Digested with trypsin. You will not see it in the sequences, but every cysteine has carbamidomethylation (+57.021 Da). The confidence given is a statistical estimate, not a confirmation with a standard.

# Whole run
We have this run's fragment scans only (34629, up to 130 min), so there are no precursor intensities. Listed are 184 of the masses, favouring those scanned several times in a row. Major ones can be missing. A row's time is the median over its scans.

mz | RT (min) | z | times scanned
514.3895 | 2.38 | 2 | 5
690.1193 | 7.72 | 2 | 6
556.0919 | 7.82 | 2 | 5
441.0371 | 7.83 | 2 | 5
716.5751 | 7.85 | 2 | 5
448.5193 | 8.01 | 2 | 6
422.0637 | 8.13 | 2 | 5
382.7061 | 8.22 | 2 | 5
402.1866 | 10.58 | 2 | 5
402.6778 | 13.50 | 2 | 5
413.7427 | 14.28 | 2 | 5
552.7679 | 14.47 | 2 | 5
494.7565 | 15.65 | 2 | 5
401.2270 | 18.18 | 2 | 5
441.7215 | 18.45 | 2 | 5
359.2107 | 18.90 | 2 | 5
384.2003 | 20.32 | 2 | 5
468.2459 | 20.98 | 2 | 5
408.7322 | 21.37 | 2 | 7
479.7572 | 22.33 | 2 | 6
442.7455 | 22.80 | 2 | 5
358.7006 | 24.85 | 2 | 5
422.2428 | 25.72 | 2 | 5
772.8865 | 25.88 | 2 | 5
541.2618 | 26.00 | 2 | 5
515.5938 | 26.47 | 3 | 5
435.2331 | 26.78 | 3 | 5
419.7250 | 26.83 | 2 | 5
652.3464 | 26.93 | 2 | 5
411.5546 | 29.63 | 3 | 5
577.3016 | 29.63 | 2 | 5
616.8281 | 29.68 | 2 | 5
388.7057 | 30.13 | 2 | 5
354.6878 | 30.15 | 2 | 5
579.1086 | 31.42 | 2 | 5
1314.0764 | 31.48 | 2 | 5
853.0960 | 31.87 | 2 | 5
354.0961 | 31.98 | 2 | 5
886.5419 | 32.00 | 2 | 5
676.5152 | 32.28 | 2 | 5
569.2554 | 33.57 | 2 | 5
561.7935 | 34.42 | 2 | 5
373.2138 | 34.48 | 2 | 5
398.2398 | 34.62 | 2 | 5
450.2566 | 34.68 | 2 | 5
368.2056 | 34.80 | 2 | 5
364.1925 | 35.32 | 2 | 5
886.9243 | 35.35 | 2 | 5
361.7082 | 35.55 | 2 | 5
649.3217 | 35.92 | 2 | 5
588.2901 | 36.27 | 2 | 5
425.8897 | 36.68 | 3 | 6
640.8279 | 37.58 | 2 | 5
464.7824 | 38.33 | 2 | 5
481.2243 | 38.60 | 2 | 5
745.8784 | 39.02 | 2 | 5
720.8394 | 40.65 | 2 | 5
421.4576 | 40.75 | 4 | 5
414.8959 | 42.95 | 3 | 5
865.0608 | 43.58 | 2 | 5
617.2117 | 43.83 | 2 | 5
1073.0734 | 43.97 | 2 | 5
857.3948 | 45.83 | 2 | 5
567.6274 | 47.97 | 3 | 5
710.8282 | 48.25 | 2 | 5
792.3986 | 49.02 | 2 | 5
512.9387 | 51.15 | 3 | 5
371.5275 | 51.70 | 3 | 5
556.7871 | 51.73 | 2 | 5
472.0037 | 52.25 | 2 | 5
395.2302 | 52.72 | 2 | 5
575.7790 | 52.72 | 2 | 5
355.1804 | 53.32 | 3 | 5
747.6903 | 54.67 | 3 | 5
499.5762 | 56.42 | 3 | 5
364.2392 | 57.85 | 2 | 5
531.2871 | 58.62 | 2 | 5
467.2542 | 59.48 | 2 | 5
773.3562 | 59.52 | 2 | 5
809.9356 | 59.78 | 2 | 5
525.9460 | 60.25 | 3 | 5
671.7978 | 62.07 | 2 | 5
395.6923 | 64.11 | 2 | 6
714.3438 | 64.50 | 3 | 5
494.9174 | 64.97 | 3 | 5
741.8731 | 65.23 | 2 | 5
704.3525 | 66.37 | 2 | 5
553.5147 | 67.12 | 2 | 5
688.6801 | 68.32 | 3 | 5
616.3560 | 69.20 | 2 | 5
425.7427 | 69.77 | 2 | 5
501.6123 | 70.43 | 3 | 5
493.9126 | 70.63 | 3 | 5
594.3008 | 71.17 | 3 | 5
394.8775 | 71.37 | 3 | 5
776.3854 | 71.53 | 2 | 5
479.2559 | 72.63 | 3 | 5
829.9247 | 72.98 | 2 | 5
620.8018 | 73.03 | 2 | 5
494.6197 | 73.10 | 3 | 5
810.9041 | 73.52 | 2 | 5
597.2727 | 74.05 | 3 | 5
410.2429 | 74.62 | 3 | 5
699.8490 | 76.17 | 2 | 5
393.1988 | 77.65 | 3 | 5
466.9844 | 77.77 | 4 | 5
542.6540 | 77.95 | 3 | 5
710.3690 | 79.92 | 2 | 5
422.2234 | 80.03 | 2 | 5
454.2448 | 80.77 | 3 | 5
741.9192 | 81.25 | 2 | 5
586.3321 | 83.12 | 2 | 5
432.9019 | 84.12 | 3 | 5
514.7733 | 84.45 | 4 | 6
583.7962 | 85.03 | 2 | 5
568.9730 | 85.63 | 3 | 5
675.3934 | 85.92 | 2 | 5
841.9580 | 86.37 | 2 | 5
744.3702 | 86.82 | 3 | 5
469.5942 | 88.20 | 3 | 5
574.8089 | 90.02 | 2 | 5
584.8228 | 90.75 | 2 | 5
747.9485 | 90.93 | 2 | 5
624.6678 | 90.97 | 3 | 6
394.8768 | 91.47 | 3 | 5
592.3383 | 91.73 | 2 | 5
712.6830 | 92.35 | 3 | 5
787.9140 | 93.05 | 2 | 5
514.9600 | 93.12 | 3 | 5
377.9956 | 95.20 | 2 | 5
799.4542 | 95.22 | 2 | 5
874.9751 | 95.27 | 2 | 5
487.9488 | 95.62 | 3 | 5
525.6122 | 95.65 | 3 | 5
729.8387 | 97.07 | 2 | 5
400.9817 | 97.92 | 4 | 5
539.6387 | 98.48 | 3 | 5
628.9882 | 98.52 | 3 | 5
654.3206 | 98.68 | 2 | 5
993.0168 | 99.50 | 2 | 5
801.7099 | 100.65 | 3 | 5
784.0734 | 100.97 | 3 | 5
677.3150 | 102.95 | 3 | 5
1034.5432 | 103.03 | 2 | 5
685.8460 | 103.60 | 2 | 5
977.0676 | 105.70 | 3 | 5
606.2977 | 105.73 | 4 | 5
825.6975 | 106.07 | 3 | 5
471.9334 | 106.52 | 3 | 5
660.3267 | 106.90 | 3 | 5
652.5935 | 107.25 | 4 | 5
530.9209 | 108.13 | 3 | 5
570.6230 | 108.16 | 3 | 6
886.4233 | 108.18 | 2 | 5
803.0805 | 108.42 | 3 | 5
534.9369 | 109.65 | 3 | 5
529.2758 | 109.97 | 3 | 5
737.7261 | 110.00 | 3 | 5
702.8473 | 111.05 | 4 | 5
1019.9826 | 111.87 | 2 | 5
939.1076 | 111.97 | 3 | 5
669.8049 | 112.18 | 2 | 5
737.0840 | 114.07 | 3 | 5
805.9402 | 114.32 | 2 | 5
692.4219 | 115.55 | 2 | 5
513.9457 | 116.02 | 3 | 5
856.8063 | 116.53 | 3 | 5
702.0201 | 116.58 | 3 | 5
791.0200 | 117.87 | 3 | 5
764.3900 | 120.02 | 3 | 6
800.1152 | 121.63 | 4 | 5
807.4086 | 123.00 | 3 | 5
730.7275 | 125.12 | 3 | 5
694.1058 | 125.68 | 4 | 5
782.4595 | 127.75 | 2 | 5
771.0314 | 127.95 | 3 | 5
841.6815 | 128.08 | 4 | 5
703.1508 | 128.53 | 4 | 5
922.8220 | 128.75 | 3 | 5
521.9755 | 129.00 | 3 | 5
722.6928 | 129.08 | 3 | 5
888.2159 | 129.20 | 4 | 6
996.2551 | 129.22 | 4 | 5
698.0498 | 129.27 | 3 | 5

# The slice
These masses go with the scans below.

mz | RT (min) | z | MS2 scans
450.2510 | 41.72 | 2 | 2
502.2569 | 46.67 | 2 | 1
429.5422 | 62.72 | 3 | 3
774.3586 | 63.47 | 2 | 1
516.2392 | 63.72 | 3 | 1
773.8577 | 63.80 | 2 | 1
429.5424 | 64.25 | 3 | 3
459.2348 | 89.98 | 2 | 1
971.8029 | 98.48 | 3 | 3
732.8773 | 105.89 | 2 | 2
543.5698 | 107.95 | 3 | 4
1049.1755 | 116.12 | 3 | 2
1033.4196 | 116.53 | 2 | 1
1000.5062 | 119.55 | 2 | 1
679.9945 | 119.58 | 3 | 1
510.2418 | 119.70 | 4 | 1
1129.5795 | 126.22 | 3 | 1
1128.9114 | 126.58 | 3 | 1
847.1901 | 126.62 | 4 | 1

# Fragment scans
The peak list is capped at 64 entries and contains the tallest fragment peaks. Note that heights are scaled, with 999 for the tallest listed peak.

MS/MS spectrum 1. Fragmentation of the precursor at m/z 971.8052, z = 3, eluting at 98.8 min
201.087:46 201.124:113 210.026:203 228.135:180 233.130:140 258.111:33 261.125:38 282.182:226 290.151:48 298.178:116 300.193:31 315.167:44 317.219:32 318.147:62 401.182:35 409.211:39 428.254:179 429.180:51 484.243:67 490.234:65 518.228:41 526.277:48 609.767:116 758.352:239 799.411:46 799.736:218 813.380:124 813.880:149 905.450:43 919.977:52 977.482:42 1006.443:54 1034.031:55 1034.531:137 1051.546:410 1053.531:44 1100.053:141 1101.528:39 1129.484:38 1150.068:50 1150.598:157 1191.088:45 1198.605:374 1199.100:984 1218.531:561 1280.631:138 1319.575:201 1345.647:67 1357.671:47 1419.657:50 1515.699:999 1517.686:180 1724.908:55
Peak assignments: y4 = 484.243; y10 = 1051.546; y10++ = 526.277; y11 +V = 1150.598; y16 = 1724.908; y17++ +N = 919.977; y18++ +D = 977.482; y19++ +I = 1034.031; y21++ +TM = 1150.068; y22++ +P = 1198.605; b2 +AE = 201.087; b3 +G = 258.111; b5 +PY = 518.228; y10-NH3 = 1034.531; a5 = 490.234; PVT internal = 298.178; GPY internal = 318.147; y22++ 13C = 1199.100
Matches:
1. AEGPYPTMIDNPEGYKVPVTQAASYSK, fairly confident
Probable second peptide in the scan: LSVQPVTPDEWQEVCR (2+), giving b2 = 201.124; b3 = 300.193; b4 = 428.254; y7 = 1006.443; y9 = 1218.531; y10 = 1319.575; y12 = 1515.699

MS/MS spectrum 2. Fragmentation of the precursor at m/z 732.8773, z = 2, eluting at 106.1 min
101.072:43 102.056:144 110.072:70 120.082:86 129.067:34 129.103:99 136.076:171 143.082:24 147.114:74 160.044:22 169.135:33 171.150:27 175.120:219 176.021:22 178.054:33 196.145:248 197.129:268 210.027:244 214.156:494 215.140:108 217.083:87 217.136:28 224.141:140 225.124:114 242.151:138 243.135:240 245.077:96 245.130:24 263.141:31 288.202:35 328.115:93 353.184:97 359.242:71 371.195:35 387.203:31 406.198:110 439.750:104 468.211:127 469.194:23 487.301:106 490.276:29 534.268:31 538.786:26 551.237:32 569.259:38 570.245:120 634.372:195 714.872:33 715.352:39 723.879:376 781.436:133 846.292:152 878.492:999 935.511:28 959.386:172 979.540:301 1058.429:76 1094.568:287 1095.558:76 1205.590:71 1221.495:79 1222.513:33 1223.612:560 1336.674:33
Peak assignments: y1 +R = 175.120; y2 +I = 288.202; y3 +A = 359.242; y4 +Q = 487.301; y5 +F = 634.372; y6 +F = 781.436; y7 +P = 878.492; y7++ = 439.750; y8 +T = 979.540; y8++ = 490.276; y9 +D = 1094.568; y10 +E = 1223.612; b2 +QI = 242.151; b3 +E = 371.195; y9-H2O++ = 538.786; y10-H2O = 1205.590; b2-H2O = 224.141; b2-NH3 = 225.124; b3-H2O = 353.184; b4-H2O = 468.211; b4-NH3 = 469.194; b5-H2O = 569.259; b5-NH3 = 570.245; a1 = 101.072; a2 = 214.156; precursor-H2O++ = 723.879; IE-CO internal = 215.140; DT internal = 217.083; PF-CO internal = 217.136; IE internal = 243.135; ED internal = 245.077; PF internal = 245.130; imm. E = 102.056; imm. F = 120.082
Matches:
1. QIEDTPFFQAIR, confident

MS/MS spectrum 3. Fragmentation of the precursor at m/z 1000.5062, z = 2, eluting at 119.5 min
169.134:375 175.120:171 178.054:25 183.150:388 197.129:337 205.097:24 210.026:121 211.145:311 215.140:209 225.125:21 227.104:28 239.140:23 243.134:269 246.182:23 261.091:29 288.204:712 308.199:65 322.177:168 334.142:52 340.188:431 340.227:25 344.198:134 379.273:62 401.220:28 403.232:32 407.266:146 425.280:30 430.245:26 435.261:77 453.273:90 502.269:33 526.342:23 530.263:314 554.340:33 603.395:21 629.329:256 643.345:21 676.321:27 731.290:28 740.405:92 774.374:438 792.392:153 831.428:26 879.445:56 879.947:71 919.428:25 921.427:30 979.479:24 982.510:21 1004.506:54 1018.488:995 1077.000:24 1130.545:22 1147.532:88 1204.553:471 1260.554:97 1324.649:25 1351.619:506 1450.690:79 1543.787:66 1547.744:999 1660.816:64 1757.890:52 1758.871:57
Peak assignments: y1 +R = 175.120; y2 +I = 288.204; y3 +D = 403.232; y5 +PE = 629.329; y6 +Y = 792.392; y7 +E = 921.427; y8 +P = 1018.488; y9 +E = 1147.532; y10 +G = 1204.553; y11 +F = 1351.619; y11++ = 676.321; y12 +V = 1450.690; y13 +P = 1547.744; y13++ = 774.374; y14 +L = 1660.816; y15 +P = 1757.890; y15++ = 879.445; b2 +EL = 243.134; b3 +P = 340.188; b4 +L = 453.273; b2-H2O = 225.125; b3-H2O = 322.177; b4-H2O = 435.261; a2 = 215.140; a4 = 425.280; PV-CO internal = 169.134; LP-CO internal = 183.150; PV internal = 197.129; FG internal = 205.097; LP internal = 211.145; EP internal = 227.104; PLP internal = 308.199; FGE internal = 334.142; PVF internal = 344.198; PVFG internal = 401.220; PLPV internal = 407.266; PVFGE internal = 530.263; PEYPED internal = 731.290; y15++ 13C = 879.947
Matches:
1. ELPLPVFGEPEYPEDIR, confident

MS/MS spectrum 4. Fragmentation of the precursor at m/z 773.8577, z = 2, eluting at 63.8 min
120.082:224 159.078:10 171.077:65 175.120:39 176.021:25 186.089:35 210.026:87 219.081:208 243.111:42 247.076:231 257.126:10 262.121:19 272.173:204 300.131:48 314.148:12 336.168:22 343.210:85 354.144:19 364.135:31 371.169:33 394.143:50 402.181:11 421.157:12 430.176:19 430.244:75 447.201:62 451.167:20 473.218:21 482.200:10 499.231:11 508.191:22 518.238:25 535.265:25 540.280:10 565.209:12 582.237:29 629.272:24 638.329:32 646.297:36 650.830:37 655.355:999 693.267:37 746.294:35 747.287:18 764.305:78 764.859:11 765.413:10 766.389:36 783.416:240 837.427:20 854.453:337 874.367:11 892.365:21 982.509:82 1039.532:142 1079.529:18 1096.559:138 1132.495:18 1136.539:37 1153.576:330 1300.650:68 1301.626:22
Peak assignments: y1 +R = 175.120; y2 +P = 272.173; y3 +A = 343.210; y4 +S = 430.244; y6 +PQ = 655.355; y7 +Q = 783.416; y8 +A = 854.453; y9 +Q = 982.509; y10 +G = 1039.532; y11 +G = 1096.559; y12 +G = 1153.576; y13 +F = 1300.650; y13++ = 650.830; b2 +DM = 247.076; b3 +F = 394.143; b4 +G = 451.167; b5 +G = 508.191; b6 +G = 565.209; b7 +Q = 693.267; b8 +A = 764.305; b9 +Q = 892.365; y6-NH3 = 638.329; y7-NH3 = 766.389; y8-NH3 = 837.427; y11-NH3 = 1079.529; y12-NH3 = 1136.539; b8-H2O = 746.294; b8-NH3 = 747.287; a2 = 219.081; precursor-H2O++ = 764.859; SA internal = 159.078; GQ internal = 186.089; GGQ internal = 243.111; GQA internal = 257.126; FGG internal = 262.121; GGGQ internal = 300.131; GGQA internal = 314.148; imm. F = 120.082
Matches:
1. DMFGGGQAQPQSAPR, confident

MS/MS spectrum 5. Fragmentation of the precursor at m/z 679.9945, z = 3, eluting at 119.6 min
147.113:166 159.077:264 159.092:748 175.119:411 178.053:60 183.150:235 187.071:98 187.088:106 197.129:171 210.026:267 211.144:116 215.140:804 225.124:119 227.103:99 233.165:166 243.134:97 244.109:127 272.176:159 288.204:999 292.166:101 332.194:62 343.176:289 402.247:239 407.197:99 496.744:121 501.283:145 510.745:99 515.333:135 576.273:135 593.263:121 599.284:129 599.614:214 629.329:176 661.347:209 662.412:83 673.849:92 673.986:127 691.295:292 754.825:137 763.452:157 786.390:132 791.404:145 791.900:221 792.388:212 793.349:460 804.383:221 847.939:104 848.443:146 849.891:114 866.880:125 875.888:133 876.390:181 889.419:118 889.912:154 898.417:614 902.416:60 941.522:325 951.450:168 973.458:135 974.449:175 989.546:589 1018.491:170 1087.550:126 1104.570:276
Relative to scan 3, the neutral mass is about 37.96 Da heavier. The peaks in common include that scan's b2, y1, y2, y5, y6 and y8. Shifted by that mass, divided by the ion's charge: scan 3's y13++ to 793.349, y15++ to 898.417.
Peak assignments: y1 +R = 175.119; y2 +I = 288.204; y5 +PED = 629.329; y6 +Y = 792.388; y8 +PE = 1018.491; y13++ = 793.349; y14++ +L = 849.891; y15++ +P = 898.417; y15+++ = 599.284; b2 +EL = 243.134; y15-H2O++ = 889.419; y15-NH3++ = 889.912; b2-H2O = 225.124; a2 = 215.140; precursor-H2O+++ = 673.986; y15+++ 13C = 599.614
Matches:
1. ELPLPVFGEPEYPEDIR plus a potassium ion in place of a proton (+37.956 Da), site not determined, fairly confident

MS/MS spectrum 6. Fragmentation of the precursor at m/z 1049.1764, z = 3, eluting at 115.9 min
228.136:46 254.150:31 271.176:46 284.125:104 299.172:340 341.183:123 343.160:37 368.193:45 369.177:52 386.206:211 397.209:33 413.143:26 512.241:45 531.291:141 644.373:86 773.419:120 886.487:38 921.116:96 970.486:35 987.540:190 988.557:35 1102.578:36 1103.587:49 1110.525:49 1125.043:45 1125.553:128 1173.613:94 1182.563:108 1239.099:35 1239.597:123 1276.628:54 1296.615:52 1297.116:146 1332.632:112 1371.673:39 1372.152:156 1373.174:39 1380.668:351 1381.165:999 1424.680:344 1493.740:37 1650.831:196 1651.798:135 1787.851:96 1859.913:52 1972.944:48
Peak assignments: y5 = 531.291; y6 +L = 644.373; y7 +E = 773.419; y8 +I = 886.487; y9 +T = 987.540; y10 +D = 1102.578; y11 +A = 1173.613; y16 = 1650.831; y17 +H = 1787.851; y21++ = 1125.043; y22++ +D = 1182.563; y23++ +I = 1239.099; y24++ +D = 1296.615; y26++ +PA = 1380.668; b3 +ANL = 299.172; b4 +S = 386.206; b19 = 1972.944; b27++ = 1372.152; y26-H2O++ = 1371.673; b4-H2O = 368.193; b4-NH3 = 369.177; a3 = 271.176; NL internal = 228.136; PAD internal = 284.125; PADI internal = 397.209; y24++ 13C = 1297.116; y26++ 13C = 1381.165
Matches:
1. ANLSPADIDYINAHGTSTMADTIELGAVER, confident

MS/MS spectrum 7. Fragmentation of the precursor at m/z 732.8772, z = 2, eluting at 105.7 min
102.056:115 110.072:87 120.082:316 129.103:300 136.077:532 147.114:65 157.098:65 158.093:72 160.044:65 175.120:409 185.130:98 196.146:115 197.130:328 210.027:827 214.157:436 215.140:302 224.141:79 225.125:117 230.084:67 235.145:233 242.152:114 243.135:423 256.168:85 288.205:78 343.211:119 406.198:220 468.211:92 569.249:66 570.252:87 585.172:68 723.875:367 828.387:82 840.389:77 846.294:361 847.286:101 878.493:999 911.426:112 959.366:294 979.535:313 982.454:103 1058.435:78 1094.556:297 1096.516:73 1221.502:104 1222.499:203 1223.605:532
Same precursor as scan 2 and at about the same time. Shared peaks include that scan's b2, y1, y2, y7, y8, y9 and y10.
Peak assignments: y1 +R = 175.120; y2 +I = 288.205; y7 = 878.493; y8 +T = 979.535; y9 +D = 1094.556; y10 +E = 1223.605; b2 +QI = 242.152; y1-NH3 = 158.093; b2-H2O = 224.141; b2-NH3 = 225.125; b4-H2O = 468.211; b5-H2O = 569.249; b5-NH3 = 570.252; a2 = 214.157; precursor-H2O++ = 723.875; AI internal = 185.130; IE-CO internal = 215.140; IE internal = 243.135; imm. E = 102.056; imm. F = 120.082
Matches:
1. QIEDTPFFQAIR, confident

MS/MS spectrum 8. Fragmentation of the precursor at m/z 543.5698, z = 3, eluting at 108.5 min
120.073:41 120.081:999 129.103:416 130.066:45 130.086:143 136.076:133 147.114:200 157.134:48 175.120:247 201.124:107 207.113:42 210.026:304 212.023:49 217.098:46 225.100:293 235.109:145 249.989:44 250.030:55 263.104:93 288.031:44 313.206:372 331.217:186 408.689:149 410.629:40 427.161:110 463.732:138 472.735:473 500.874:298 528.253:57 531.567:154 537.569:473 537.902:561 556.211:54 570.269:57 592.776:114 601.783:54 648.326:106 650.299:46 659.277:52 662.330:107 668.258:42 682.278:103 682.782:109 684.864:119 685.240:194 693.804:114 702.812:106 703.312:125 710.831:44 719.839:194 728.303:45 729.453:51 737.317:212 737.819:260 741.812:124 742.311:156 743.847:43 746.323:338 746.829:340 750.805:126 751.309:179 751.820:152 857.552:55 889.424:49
Peak assignments: nothing assigned
Matches: unknown

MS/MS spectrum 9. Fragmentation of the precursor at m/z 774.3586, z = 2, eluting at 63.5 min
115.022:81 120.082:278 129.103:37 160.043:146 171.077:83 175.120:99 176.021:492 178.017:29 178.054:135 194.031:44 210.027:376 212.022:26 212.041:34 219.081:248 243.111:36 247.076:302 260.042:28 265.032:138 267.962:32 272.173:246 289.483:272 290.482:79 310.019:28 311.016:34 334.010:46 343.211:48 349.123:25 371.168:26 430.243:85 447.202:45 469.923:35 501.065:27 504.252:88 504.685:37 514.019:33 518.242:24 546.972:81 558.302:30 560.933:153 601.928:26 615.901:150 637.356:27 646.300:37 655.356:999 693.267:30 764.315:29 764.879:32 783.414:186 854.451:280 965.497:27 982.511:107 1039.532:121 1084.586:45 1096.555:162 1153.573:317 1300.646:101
Peak assignments: y1 +R = 175.120; y2 +P = 272.173; y3 +A = 343.211; y4 +S = 430.243; y5 +Q = 558.302; y6 +P = 655.356; y7 +Q = 783.414; y8 +A = 854.451; y9 +Q = 982.511; y10 +G = 1039.532; y11 +G = 1096.555; y12 +G = 1153.573; y13 +F = 1300.646; b2 +DM = 247.076; b7 = 693.267; a2 = 219.081; GGQ internal = 243.111; imm. F = 120.082
Matches:
1. DMFGGGQAQPQSAPR at M+1, confident

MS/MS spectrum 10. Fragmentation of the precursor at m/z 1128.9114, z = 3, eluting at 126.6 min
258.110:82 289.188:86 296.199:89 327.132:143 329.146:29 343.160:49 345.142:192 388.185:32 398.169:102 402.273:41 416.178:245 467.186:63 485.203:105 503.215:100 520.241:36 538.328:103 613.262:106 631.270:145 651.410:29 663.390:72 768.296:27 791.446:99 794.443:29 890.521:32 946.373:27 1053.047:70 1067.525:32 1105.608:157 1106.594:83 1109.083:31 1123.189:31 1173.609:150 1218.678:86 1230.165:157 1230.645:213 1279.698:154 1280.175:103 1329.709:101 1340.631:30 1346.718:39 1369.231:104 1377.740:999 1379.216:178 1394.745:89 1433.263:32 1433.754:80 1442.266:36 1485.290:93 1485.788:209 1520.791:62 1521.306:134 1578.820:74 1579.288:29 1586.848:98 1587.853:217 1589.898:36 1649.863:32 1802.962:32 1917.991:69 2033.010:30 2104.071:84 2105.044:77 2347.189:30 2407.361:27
Peak assignments: y3 +AAK = 289.188; y4 +I = 402.273; y6 +NF = 663.390; y7 +Q = 791.446; y8 +V = 890.521; y10 +SQ = 1105.608; y11 +L = 1218.678; y12 +Q = 1346.718; y16 = 1802.962; y17 +D = 1917.991; y18 +D = 2033.010; y19 +A = 2104.071; y20++ +I = 1109.083; y21++ +E = 1173.609; y22++ +I = 1230.165; y23++ +V = 1279.698; y25++ +PV = 1377.740; y27++ +SQ = 1485.290; y28++ +A = 1520.791; b4 = 345.142; b5 +A = 416.178; b6 +S = 503.215; b7 +Q = 631.270; y12-NH3 = 1329.709; y25-NH3++ = 1369.231; y26-NH3++ = 1433.263; b4-H2O = 327.132; b5-H2O = 398.169; b6-H2O = 485.203; b7-H2O = 613.262; a5 = 388.185; AAD internal = 258.110; PVV internal = 296.199; DVN internal = 329.146; PVVIE internal = 538.328; PVVIEI internal = 651.410; y26-NH3++ 13C = 1433.754; y27++ 13C = 1485.788
Matches:
1. SAADASQPVVIEIADDDVNKQLSQVQNFIAAK, confident

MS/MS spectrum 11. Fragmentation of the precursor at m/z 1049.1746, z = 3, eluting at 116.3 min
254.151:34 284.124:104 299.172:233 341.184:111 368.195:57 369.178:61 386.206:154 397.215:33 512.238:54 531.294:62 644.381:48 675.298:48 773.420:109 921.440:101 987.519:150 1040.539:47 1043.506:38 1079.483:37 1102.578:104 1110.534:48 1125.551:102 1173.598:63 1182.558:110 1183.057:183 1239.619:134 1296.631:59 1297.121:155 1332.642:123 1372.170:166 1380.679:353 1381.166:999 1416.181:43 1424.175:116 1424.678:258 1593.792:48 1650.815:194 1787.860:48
The same precursor as scan 6 and at about the same time. The peaks in common include scan 6's y6, y7, y10, y16, y17, y22++, y24++ and y26++.
Peak assignments: y5 = 531.294; y6 +L = 644.381; y7 +E = 773.420; y10 +DTI = 1102.578; y15 = 1593.792; y16 +G = 1650.815; y17 +H = 1787.860; y20++ +INA = 1043.506; y22++ +DY = 1182.558; y24++ +DI = 1296.631; y26++ +PA = 1380.679; y27++ +S = 1424.175; b3 +ANL = 299.172; b4 +S = 386.206; b11 = 1173.598; b18++ = 921.440; b27++ = 1372.170; b4-H2O = 368.195; b4-NH3 = 369.178; PAD internal = 284.124; PADID internal = 512.238; y22++ 13C = 1183.057; y27++ 13C = 1424.678
Matches:
1. ANLSPADIDYINAHGTSTMADTIELGAVER, confident

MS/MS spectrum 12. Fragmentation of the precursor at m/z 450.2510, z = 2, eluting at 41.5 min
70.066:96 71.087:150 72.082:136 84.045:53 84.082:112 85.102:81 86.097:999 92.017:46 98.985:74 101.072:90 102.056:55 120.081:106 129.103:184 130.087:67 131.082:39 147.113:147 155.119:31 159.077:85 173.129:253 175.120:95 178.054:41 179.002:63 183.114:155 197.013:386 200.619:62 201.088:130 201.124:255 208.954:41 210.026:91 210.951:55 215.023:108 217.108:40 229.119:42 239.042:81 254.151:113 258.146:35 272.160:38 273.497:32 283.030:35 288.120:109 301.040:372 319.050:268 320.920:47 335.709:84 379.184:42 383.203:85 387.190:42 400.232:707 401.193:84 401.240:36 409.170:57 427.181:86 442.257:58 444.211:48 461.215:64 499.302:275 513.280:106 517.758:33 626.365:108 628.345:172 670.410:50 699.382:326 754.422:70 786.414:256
Peak assignments: y1 +R = 175.120; y4 +PAG = 400.232; y4++ = 200.619; y5 +V = 499.302; y6 +E = 628.345; y7 +A = 699.382; y8 +S = 786.414; b2 +LS = 201.124; b3 +A = 272.160; y4-NH3 = 383.203; b2-H2O = 183.114; b3-H2O = 254.151; a2 = 173.129; SA-CO internal = 131.082; SA internal = 159.077; AE internal = 201.088; EV internal = 229.119; SAE internal = 288.120; SAEV internal = 387.190; imm. P = 70.066; imm. V = 72.082; imm. E-H2O = 84.045; imm. L/I = 86.097; imm. E = 102.056
Matches:
1. LSAEVPAGR, confident

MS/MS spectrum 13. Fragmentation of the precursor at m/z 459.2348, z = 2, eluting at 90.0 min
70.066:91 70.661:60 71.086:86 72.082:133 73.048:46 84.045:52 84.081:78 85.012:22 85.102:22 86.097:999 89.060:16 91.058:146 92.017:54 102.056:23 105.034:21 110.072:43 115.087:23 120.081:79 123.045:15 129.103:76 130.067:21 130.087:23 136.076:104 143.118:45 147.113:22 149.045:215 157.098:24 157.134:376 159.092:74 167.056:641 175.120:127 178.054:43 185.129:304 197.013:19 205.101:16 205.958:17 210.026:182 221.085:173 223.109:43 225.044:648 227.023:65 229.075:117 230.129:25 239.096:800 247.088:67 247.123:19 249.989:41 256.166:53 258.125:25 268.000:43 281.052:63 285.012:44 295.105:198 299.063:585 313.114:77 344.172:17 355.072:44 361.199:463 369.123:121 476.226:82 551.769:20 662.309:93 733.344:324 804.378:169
Peak assignments: y1 +R = 175.120; y2 +W = 361.199; y3 +D = 476.226; y4 +W = 662.309; y5 +A = 733.344; y6 +A = 804.378; b2 +LA = 185.129; b3 +A = 256.166; y2-NH3 = 344.172; a2 = 157.134; imm. L/I = 86.097; imm. W = 159.092
Matches:
1. LAAWDWR, confident

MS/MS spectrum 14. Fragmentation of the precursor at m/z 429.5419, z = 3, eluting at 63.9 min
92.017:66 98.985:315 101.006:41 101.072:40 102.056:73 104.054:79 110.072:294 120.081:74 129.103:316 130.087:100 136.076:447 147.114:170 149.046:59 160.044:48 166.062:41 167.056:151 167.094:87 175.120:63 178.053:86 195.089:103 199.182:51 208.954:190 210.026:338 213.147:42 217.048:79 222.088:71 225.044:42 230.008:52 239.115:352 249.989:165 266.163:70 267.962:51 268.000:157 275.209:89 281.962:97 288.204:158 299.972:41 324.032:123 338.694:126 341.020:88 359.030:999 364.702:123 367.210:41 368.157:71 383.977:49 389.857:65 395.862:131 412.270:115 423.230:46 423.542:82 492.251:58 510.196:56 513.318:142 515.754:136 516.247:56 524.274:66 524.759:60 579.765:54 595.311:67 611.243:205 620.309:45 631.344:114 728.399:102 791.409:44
Peak assignments: y1 +K = 147.114; y2 +K = 275.209; y3 +H = 412.270; y4 +T = 513.318; y5++ +Y = 338.694; y6 +D = 791.409; y8++ +EQ = 524.759; y9+++ +H = 395.862; b2 +TH = 239.115; b3 +E = 368.157; b5 +QD = 611.243; y1-H2O = 129.103; y1-NH3 = 130.087; y8-H2O++ = 515.754; y8-NH3++ = 516.247; precursor-H2O+++ = 423.542; THK internal = 367.210; HEQD internal = 510.196; imm. Q = 101.072; imm. E = 102.056; imm. H = 110.072; imm. Y = 136.076
Matches:
1. THEQDYTHKK, confident

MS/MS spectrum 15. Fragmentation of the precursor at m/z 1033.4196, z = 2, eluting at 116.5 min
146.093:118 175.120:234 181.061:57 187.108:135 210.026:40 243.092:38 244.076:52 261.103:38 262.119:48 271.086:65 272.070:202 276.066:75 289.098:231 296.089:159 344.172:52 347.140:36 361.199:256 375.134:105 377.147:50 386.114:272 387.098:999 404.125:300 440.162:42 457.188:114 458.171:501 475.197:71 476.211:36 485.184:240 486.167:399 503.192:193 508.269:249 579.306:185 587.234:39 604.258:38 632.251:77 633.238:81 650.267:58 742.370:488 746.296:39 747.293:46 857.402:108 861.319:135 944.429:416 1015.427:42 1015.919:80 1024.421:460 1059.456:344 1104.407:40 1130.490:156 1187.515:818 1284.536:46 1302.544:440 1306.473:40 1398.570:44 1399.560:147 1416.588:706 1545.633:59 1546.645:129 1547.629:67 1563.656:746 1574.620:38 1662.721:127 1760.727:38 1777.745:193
Peak assignments: y1 +R = 175.120; y2 +W = 361.199; y3 +F = 508.269; y4 +A = 579.306; y5 +Y = 742.370; y6 +D = 857.402; y7 +S = 944.429; y8 +D = 1059.456; y9 +A = 1130.490; y10 +G = 1187.515; y11 +D = 1302.544; y12 +N = 1416.588; y13 +F = 1563.656; y14 +V = 1662.721; y15 +D = 1777.745; b2 +QC = 289.098; b3 +D = 404.125; b4 +V = 503.192; b5 +F = 650.267; y2-NH3 = 344.172; y11-H2O = 1284.536; y12-H2O = 1398.570; y12-NH3 = 1399.560; y13-H2O = 1545.633; y15-NH3 = 1760.727; b2-H2O = 271.086; b2-NH3 = 272.070; b3-H2O = 386.114; b3-NH3 = 387.098; b4-H2O = 485.184; b4-NH3 = 486.167; b5-H2O = 632.251; b5-NH3 = 633.238; b6-H2O = 746.296; b7-H2O = 861.319; b10-H2O = 1104.407; b12-H2O = 1306.473; a2 = 261.103; a4 = 475.197; precursor-H2O++ = 1024.421; FN internal = 262.119; CD internal = 276.066; CDV internal = 375.134; FND internal = 377.147
Matches:
1. QCDVFNDGADSDYAFWR, confident

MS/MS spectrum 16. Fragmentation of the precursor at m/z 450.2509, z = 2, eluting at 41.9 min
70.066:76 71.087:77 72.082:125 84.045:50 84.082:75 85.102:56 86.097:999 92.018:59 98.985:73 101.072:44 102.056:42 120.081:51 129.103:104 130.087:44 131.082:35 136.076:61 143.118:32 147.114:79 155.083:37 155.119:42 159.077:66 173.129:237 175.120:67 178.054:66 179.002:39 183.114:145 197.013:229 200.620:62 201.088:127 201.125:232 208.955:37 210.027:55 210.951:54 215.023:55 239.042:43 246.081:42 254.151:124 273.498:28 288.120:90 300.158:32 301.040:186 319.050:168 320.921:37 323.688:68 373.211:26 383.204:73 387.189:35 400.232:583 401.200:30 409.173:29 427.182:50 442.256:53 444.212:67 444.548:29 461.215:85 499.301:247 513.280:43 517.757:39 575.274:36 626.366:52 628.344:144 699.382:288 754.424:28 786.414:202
The same precursor as scan 12 and at about the same time. The peaks in common include that scan's b2, y1, y4, y4++, y5, y6, y7 and y8.
Peak assignments: y1 +R = 175.120; y4 +PAG = 400.232; y4++ = 200.620; y5 +V = 499.301; y6 +E = 628.344; y7 +A = 699.382; y8 +S = 786.414; b2 +LS = 201.125; y4-NH3 = 383.204; b2-H2O = 183.114; b3-H2O = 254.151; a2 = 173.129; SA-CO internal = 131.082; SA internal = 159.077; AE internal = 201.088; SAE internal = 288.120; AEV internal = 300.158; SAEV internal = 387.189; imm. P = 70.066; imm. V = 72.082; imm. E-H2O = 84.045; imm. L/I = 86.097; imm. E = 102.056
Matches:
1. LSAEVPAGR, confident

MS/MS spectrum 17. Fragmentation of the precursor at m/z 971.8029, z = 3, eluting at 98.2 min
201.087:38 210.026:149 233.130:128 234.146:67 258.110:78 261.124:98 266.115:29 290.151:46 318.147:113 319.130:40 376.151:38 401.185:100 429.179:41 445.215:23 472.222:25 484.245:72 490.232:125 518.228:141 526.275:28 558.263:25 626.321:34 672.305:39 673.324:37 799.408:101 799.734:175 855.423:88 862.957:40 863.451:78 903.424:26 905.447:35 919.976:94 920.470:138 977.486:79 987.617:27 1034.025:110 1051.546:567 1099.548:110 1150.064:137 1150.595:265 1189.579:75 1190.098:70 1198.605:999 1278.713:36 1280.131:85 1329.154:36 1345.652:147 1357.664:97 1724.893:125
The same precursor as scan 1. Shared peaks include scan 1's y10++, y11, y16, y17++, y18++, y19++, y21++ and y22++.
Peak assignments: y2 +SK = 234.146; y4 +SY = 484.245; y6 +AA = 626.321; y8 +TQ = 855.423; y10 +PV = 1051.546; y10++ = 526.275; y11 +V = 1150.595; y12 +K = 1278.713; y16 = 1724.893; y16++ = 862.957; y17++ +N = 919.976; y18++ +D = 977.486; y19++ +I = 1034.025; y20++ +M = 1099.548; y21++ +T = 1150.064; y22++ +P = 1198.605; y23++ +Y = 1280.131; b2 +AE = 201.087; b3 +G = 258.110; b5 +PY = 518.228; y22-H2O++ = 1189.579; y22-NH3++ = 1190.098; a5 = 490.232; PY-CO internal = 233.130; PY internal = 261.124; GPY internal = 318.147; PTMID internal = 558.263; PTMIDN internal = 672.305; y16++ 13C = 863.451; y17++ 13C = 920.470
Matches:
1. AEGPYPTMIDNPEGYKVPVTQAASYSK, confident

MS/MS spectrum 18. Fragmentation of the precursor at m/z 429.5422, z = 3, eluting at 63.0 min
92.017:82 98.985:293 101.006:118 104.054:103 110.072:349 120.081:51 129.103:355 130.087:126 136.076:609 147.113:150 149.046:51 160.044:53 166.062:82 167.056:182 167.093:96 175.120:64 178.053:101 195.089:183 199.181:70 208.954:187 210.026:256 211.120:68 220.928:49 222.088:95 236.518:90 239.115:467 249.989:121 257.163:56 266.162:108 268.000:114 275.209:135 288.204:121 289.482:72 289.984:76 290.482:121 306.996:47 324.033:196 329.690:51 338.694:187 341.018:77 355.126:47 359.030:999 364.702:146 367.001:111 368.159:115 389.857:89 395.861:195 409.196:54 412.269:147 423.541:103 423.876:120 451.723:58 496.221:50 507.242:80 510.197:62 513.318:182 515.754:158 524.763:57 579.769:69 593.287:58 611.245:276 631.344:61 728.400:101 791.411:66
The same precursor as scan 14. The peaks in common include that scan's y1, y2, y3, y4, y5++, y6, y8++ and y9+++.
Peak assignments: y1 +K = 147.113; y2 +K = 275.209; y3 +H = 412.269; y4 +T = 513.318; y4++ = 257.163; y5++ +Y = 338.694; y6 +D = 791.411; y8++ +EQ = 524.763; y9++ +H = 593.287; y9+++ = 395.861; b2 +TH = 239.115; b3 +E = 368.159; b4 +Q = 496.221; b5 +D = 611.245; y1-H2O = 129.103; y1-NH3 = 130.087; y5-H2O++ = 329.690; y7-NH3++ = 451.723; y8-H2O++ = 515.754; a2 = 211.120; precursor-H2O+++ = 423.541; HEQD internal = 510.197; imm. H = 110.072; imm. Y = 136.076; precursor-H2O+++ 13C = 423.876
Matches:
1. THEQDYTHKK, confident

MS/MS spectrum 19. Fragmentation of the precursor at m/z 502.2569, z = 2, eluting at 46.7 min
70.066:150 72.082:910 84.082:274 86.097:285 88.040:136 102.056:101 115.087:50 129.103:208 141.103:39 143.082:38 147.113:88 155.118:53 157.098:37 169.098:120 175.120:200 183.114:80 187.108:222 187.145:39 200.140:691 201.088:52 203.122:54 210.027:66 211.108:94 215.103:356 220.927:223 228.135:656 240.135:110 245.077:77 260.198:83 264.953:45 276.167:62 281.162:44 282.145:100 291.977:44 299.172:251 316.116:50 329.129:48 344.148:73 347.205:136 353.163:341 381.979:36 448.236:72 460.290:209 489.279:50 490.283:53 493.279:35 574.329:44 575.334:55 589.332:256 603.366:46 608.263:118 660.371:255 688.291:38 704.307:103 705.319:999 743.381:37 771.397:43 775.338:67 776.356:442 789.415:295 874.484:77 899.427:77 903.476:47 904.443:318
Peak assignments: y1 +R = 175.120; y2 +T = 276.167; y3 +A = 347.205; y4 +L = 460.290; y5 +E = 589.332; y6 +A = 660.371; y7 +E = 789.415; y8 +D = 904.443; b2 +VD = 215.103; b3 +E = 344.148; y7-H2O = 771.397; a2 = 187.108; DEA internal = 316.116; imm. V = 72.082; imm. L/I = 86.097; imm. D = 88.040; imm. E = 102.056
Matches:
1. VDEAELATR, confident
Probable second peptide in the scan: NLAPCAMAR (2+), giving b2 = 228.135; b3 = 299.172; y4 = 448.236; y5 = 608.263; y6 = 705.319; y7 = 776.356

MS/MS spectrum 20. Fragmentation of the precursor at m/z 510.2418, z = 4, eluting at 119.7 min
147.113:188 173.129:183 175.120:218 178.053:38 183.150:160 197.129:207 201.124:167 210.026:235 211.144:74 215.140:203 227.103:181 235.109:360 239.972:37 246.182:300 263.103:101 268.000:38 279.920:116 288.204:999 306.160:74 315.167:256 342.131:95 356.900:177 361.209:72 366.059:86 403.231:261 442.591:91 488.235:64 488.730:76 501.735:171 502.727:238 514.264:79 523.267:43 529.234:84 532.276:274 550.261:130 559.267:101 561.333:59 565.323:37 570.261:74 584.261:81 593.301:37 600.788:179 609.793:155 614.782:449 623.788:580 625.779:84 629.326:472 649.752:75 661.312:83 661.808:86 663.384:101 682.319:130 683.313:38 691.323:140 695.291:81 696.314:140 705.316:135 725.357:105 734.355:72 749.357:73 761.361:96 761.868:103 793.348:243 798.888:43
Peak assignments: y1 +R = 175.120; y2 +I = 288.204; y3 +D = 403.231; y4 +E = 532.276; y5 +P = 629.326; y5++ = 315.167; y11++ = 695.291; y13++ +PV = 793.348; y4-H2O = 514.264; y5-H2O++ = 306.160; a2 = 215.140; PED internal = 342.131
Matches:
1. ELPLPVFGEPEYPEDIR with a calcium ion in place of two protons (+37.947 Da) (unlocalised), tentative

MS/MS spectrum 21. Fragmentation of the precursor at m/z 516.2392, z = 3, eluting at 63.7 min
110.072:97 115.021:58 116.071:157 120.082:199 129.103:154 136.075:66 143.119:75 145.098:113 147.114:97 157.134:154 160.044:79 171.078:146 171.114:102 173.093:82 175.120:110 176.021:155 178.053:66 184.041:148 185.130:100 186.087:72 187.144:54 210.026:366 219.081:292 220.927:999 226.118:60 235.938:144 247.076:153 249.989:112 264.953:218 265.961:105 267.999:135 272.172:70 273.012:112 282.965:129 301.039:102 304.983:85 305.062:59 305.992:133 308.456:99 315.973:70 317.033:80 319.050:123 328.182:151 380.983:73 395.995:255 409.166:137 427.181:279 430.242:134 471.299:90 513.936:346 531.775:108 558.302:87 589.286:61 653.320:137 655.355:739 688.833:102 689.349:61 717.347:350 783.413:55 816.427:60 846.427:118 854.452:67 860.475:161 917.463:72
The same neutral mass as scan 4, in a different charge state and at about the same time. Shared peaks include that scan's b2, y1, y2, y4, y6, y7 and y8.
Peak assignments: y1 +R = 175.120; y2 +P = 272.172; y4 +SA = 430.242; y5 +Q = 558.302; y6 +P = 655.355; y6++ = 328.182; y7 +Q = 783.413; y8 +A = 854.452; b2 +DM = 247.076; a2 = 219.081; imm. F = 120.082
Matches:
1. DMFGGGQAQPQSAPR, confident

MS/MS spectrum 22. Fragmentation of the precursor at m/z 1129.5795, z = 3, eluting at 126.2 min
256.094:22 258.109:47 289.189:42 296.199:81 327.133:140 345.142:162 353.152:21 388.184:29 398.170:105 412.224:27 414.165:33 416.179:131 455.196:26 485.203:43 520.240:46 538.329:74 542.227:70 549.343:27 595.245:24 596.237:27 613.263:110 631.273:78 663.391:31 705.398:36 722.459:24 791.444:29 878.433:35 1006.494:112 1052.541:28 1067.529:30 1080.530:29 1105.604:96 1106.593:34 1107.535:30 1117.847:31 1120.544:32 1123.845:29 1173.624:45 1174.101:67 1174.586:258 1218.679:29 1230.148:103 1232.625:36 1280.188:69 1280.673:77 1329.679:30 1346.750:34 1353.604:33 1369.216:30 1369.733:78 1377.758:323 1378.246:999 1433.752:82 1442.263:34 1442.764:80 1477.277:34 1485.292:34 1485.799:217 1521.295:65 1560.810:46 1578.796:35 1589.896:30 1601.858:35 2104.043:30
Peak assignments: y3 +AAK = 289.189; y5 +FI = 549.343; y6 +N = 663.391; y7 +Q = 791.444; y10 +SQV = 1105.604; y11 +L = 1218.679; y12 +Q = 1346.750; y14 +N[Deamidated]K = 1589.896; y21++ = 1174.101; y23++ +VI = 1280.188; y25++ +PV = 1378.246; y26++ +Q = 1442.263; y27++ +S = 1485.799; y28++ +A = 1521.295; y29++ +D = 1578.796; b4 = 345.142; b5 +A = 416.179; b7 +SQ = 631.273; y25-H2O++ = 1369.216; y25-NH3++ = 1369.733; y26-NH3++ = 1433.752; y27-NH3++ = 1477.277; b4-H2O = 327.133; b5-H2O = 398.170; b6-H2O = 485.203; b7-H2O = 613.263; a5 = 388.184; AAD internal = 258.109; PVV internal = 296.199; SQPV internal = 412.224; PVVIE internal = 538.329; y26++ 13C = 1442.764
Matches:
1. SAADASQPVVIEIADDDVN[Deamidated]KQLSQVQNFIAAK at M+1, fairly confident

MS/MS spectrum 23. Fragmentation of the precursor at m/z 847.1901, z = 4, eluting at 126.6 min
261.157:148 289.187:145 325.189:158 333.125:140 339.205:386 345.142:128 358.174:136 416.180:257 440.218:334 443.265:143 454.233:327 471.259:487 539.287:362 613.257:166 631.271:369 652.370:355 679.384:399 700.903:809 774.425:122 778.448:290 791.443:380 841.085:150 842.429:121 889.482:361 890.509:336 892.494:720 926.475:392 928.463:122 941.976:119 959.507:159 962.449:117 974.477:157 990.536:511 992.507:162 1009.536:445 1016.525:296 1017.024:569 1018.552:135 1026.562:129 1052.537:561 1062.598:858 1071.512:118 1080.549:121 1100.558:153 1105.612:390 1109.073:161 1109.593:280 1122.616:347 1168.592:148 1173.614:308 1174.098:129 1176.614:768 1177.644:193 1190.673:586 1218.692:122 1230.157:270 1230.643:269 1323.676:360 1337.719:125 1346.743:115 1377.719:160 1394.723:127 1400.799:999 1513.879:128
Peak assignments: y3 +AAK = 289.187; y7 = 791.443; y8 +V = 890.509; y9 +Q = 1018.552; y10 +S = 1105.612; y11 +L = 1218.692; y12 +Q = 1346.743; y17++ = 959.507; y18++ +D = 1017.024; y19++ +A = 1052.537; y20++ +I = 1109.073; y21++ +E = 1173.614; y22++ +I = 1230.157; y25++ +PVV = 1377.719; y27+++ +SQ = 990.536; b4 = 345.142; b5 +A = 416.180; b7 +SQ = 631.271; b10 +PVV = 926.475; b12 +IE = 1168.592; y7-NH3 = 774.425; y20-NH3++ = 1100.558; b7-H2O = 613.257; precursor-H2O++++ = 842.429; QPV internal = 325.189
Matches:
1. SAADASQPVVIEIADDDVNKQLSQVQNFIAAK at M+1, confident

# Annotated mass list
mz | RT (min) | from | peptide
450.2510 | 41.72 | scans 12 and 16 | LSAEVPAGR
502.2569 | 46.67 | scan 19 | VDEAELATR
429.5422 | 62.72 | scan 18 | THEQDYTHKK
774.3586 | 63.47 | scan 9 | DMFGGGQAQPQSAPR at M+1
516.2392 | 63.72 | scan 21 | DMFGGGQAQPQSAPR
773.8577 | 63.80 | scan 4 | DMFGGGQAQPQSAPR
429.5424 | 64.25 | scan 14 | THEQDYTHKK
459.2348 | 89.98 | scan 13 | LAAWDWR
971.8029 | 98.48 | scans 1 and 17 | AEGPYPTMIDNPEGYKVPVTQAASYSK
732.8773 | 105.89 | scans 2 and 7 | QIEDTPFFQAIR
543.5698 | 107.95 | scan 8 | unassigned
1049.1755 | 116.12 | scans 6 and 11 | ANLSPADIDYINAHGTSTMADTIELGAVER
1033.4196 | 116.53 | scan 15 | QCDVFNDGADSDYAFWR
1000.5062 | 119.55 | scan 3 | ELPLPVFGEPEYPEDIR
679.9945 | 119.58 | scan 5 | ELPLPVFGEPEYPEDIR + a potassium ion in place of a proton (+37.956 Da) (site open)
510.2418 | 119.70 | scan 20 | ELPLPVFGEPEYPEDIR plus a calcium ion in place of two protons (+37.947 Da), site not determined (only a guess)
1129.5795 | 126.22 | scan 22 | SAADASQPVVIEIADDDVN[Deamidated]KQLSQVQNFIAAK at M+1
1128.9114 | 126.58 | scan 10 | SAADASQPVVIEIADDDVNKQLSQVQNFIAAK
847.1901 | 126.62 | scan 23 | SAADASQPVVIEIADDDVNKQLSQVQNFIAAK at M+1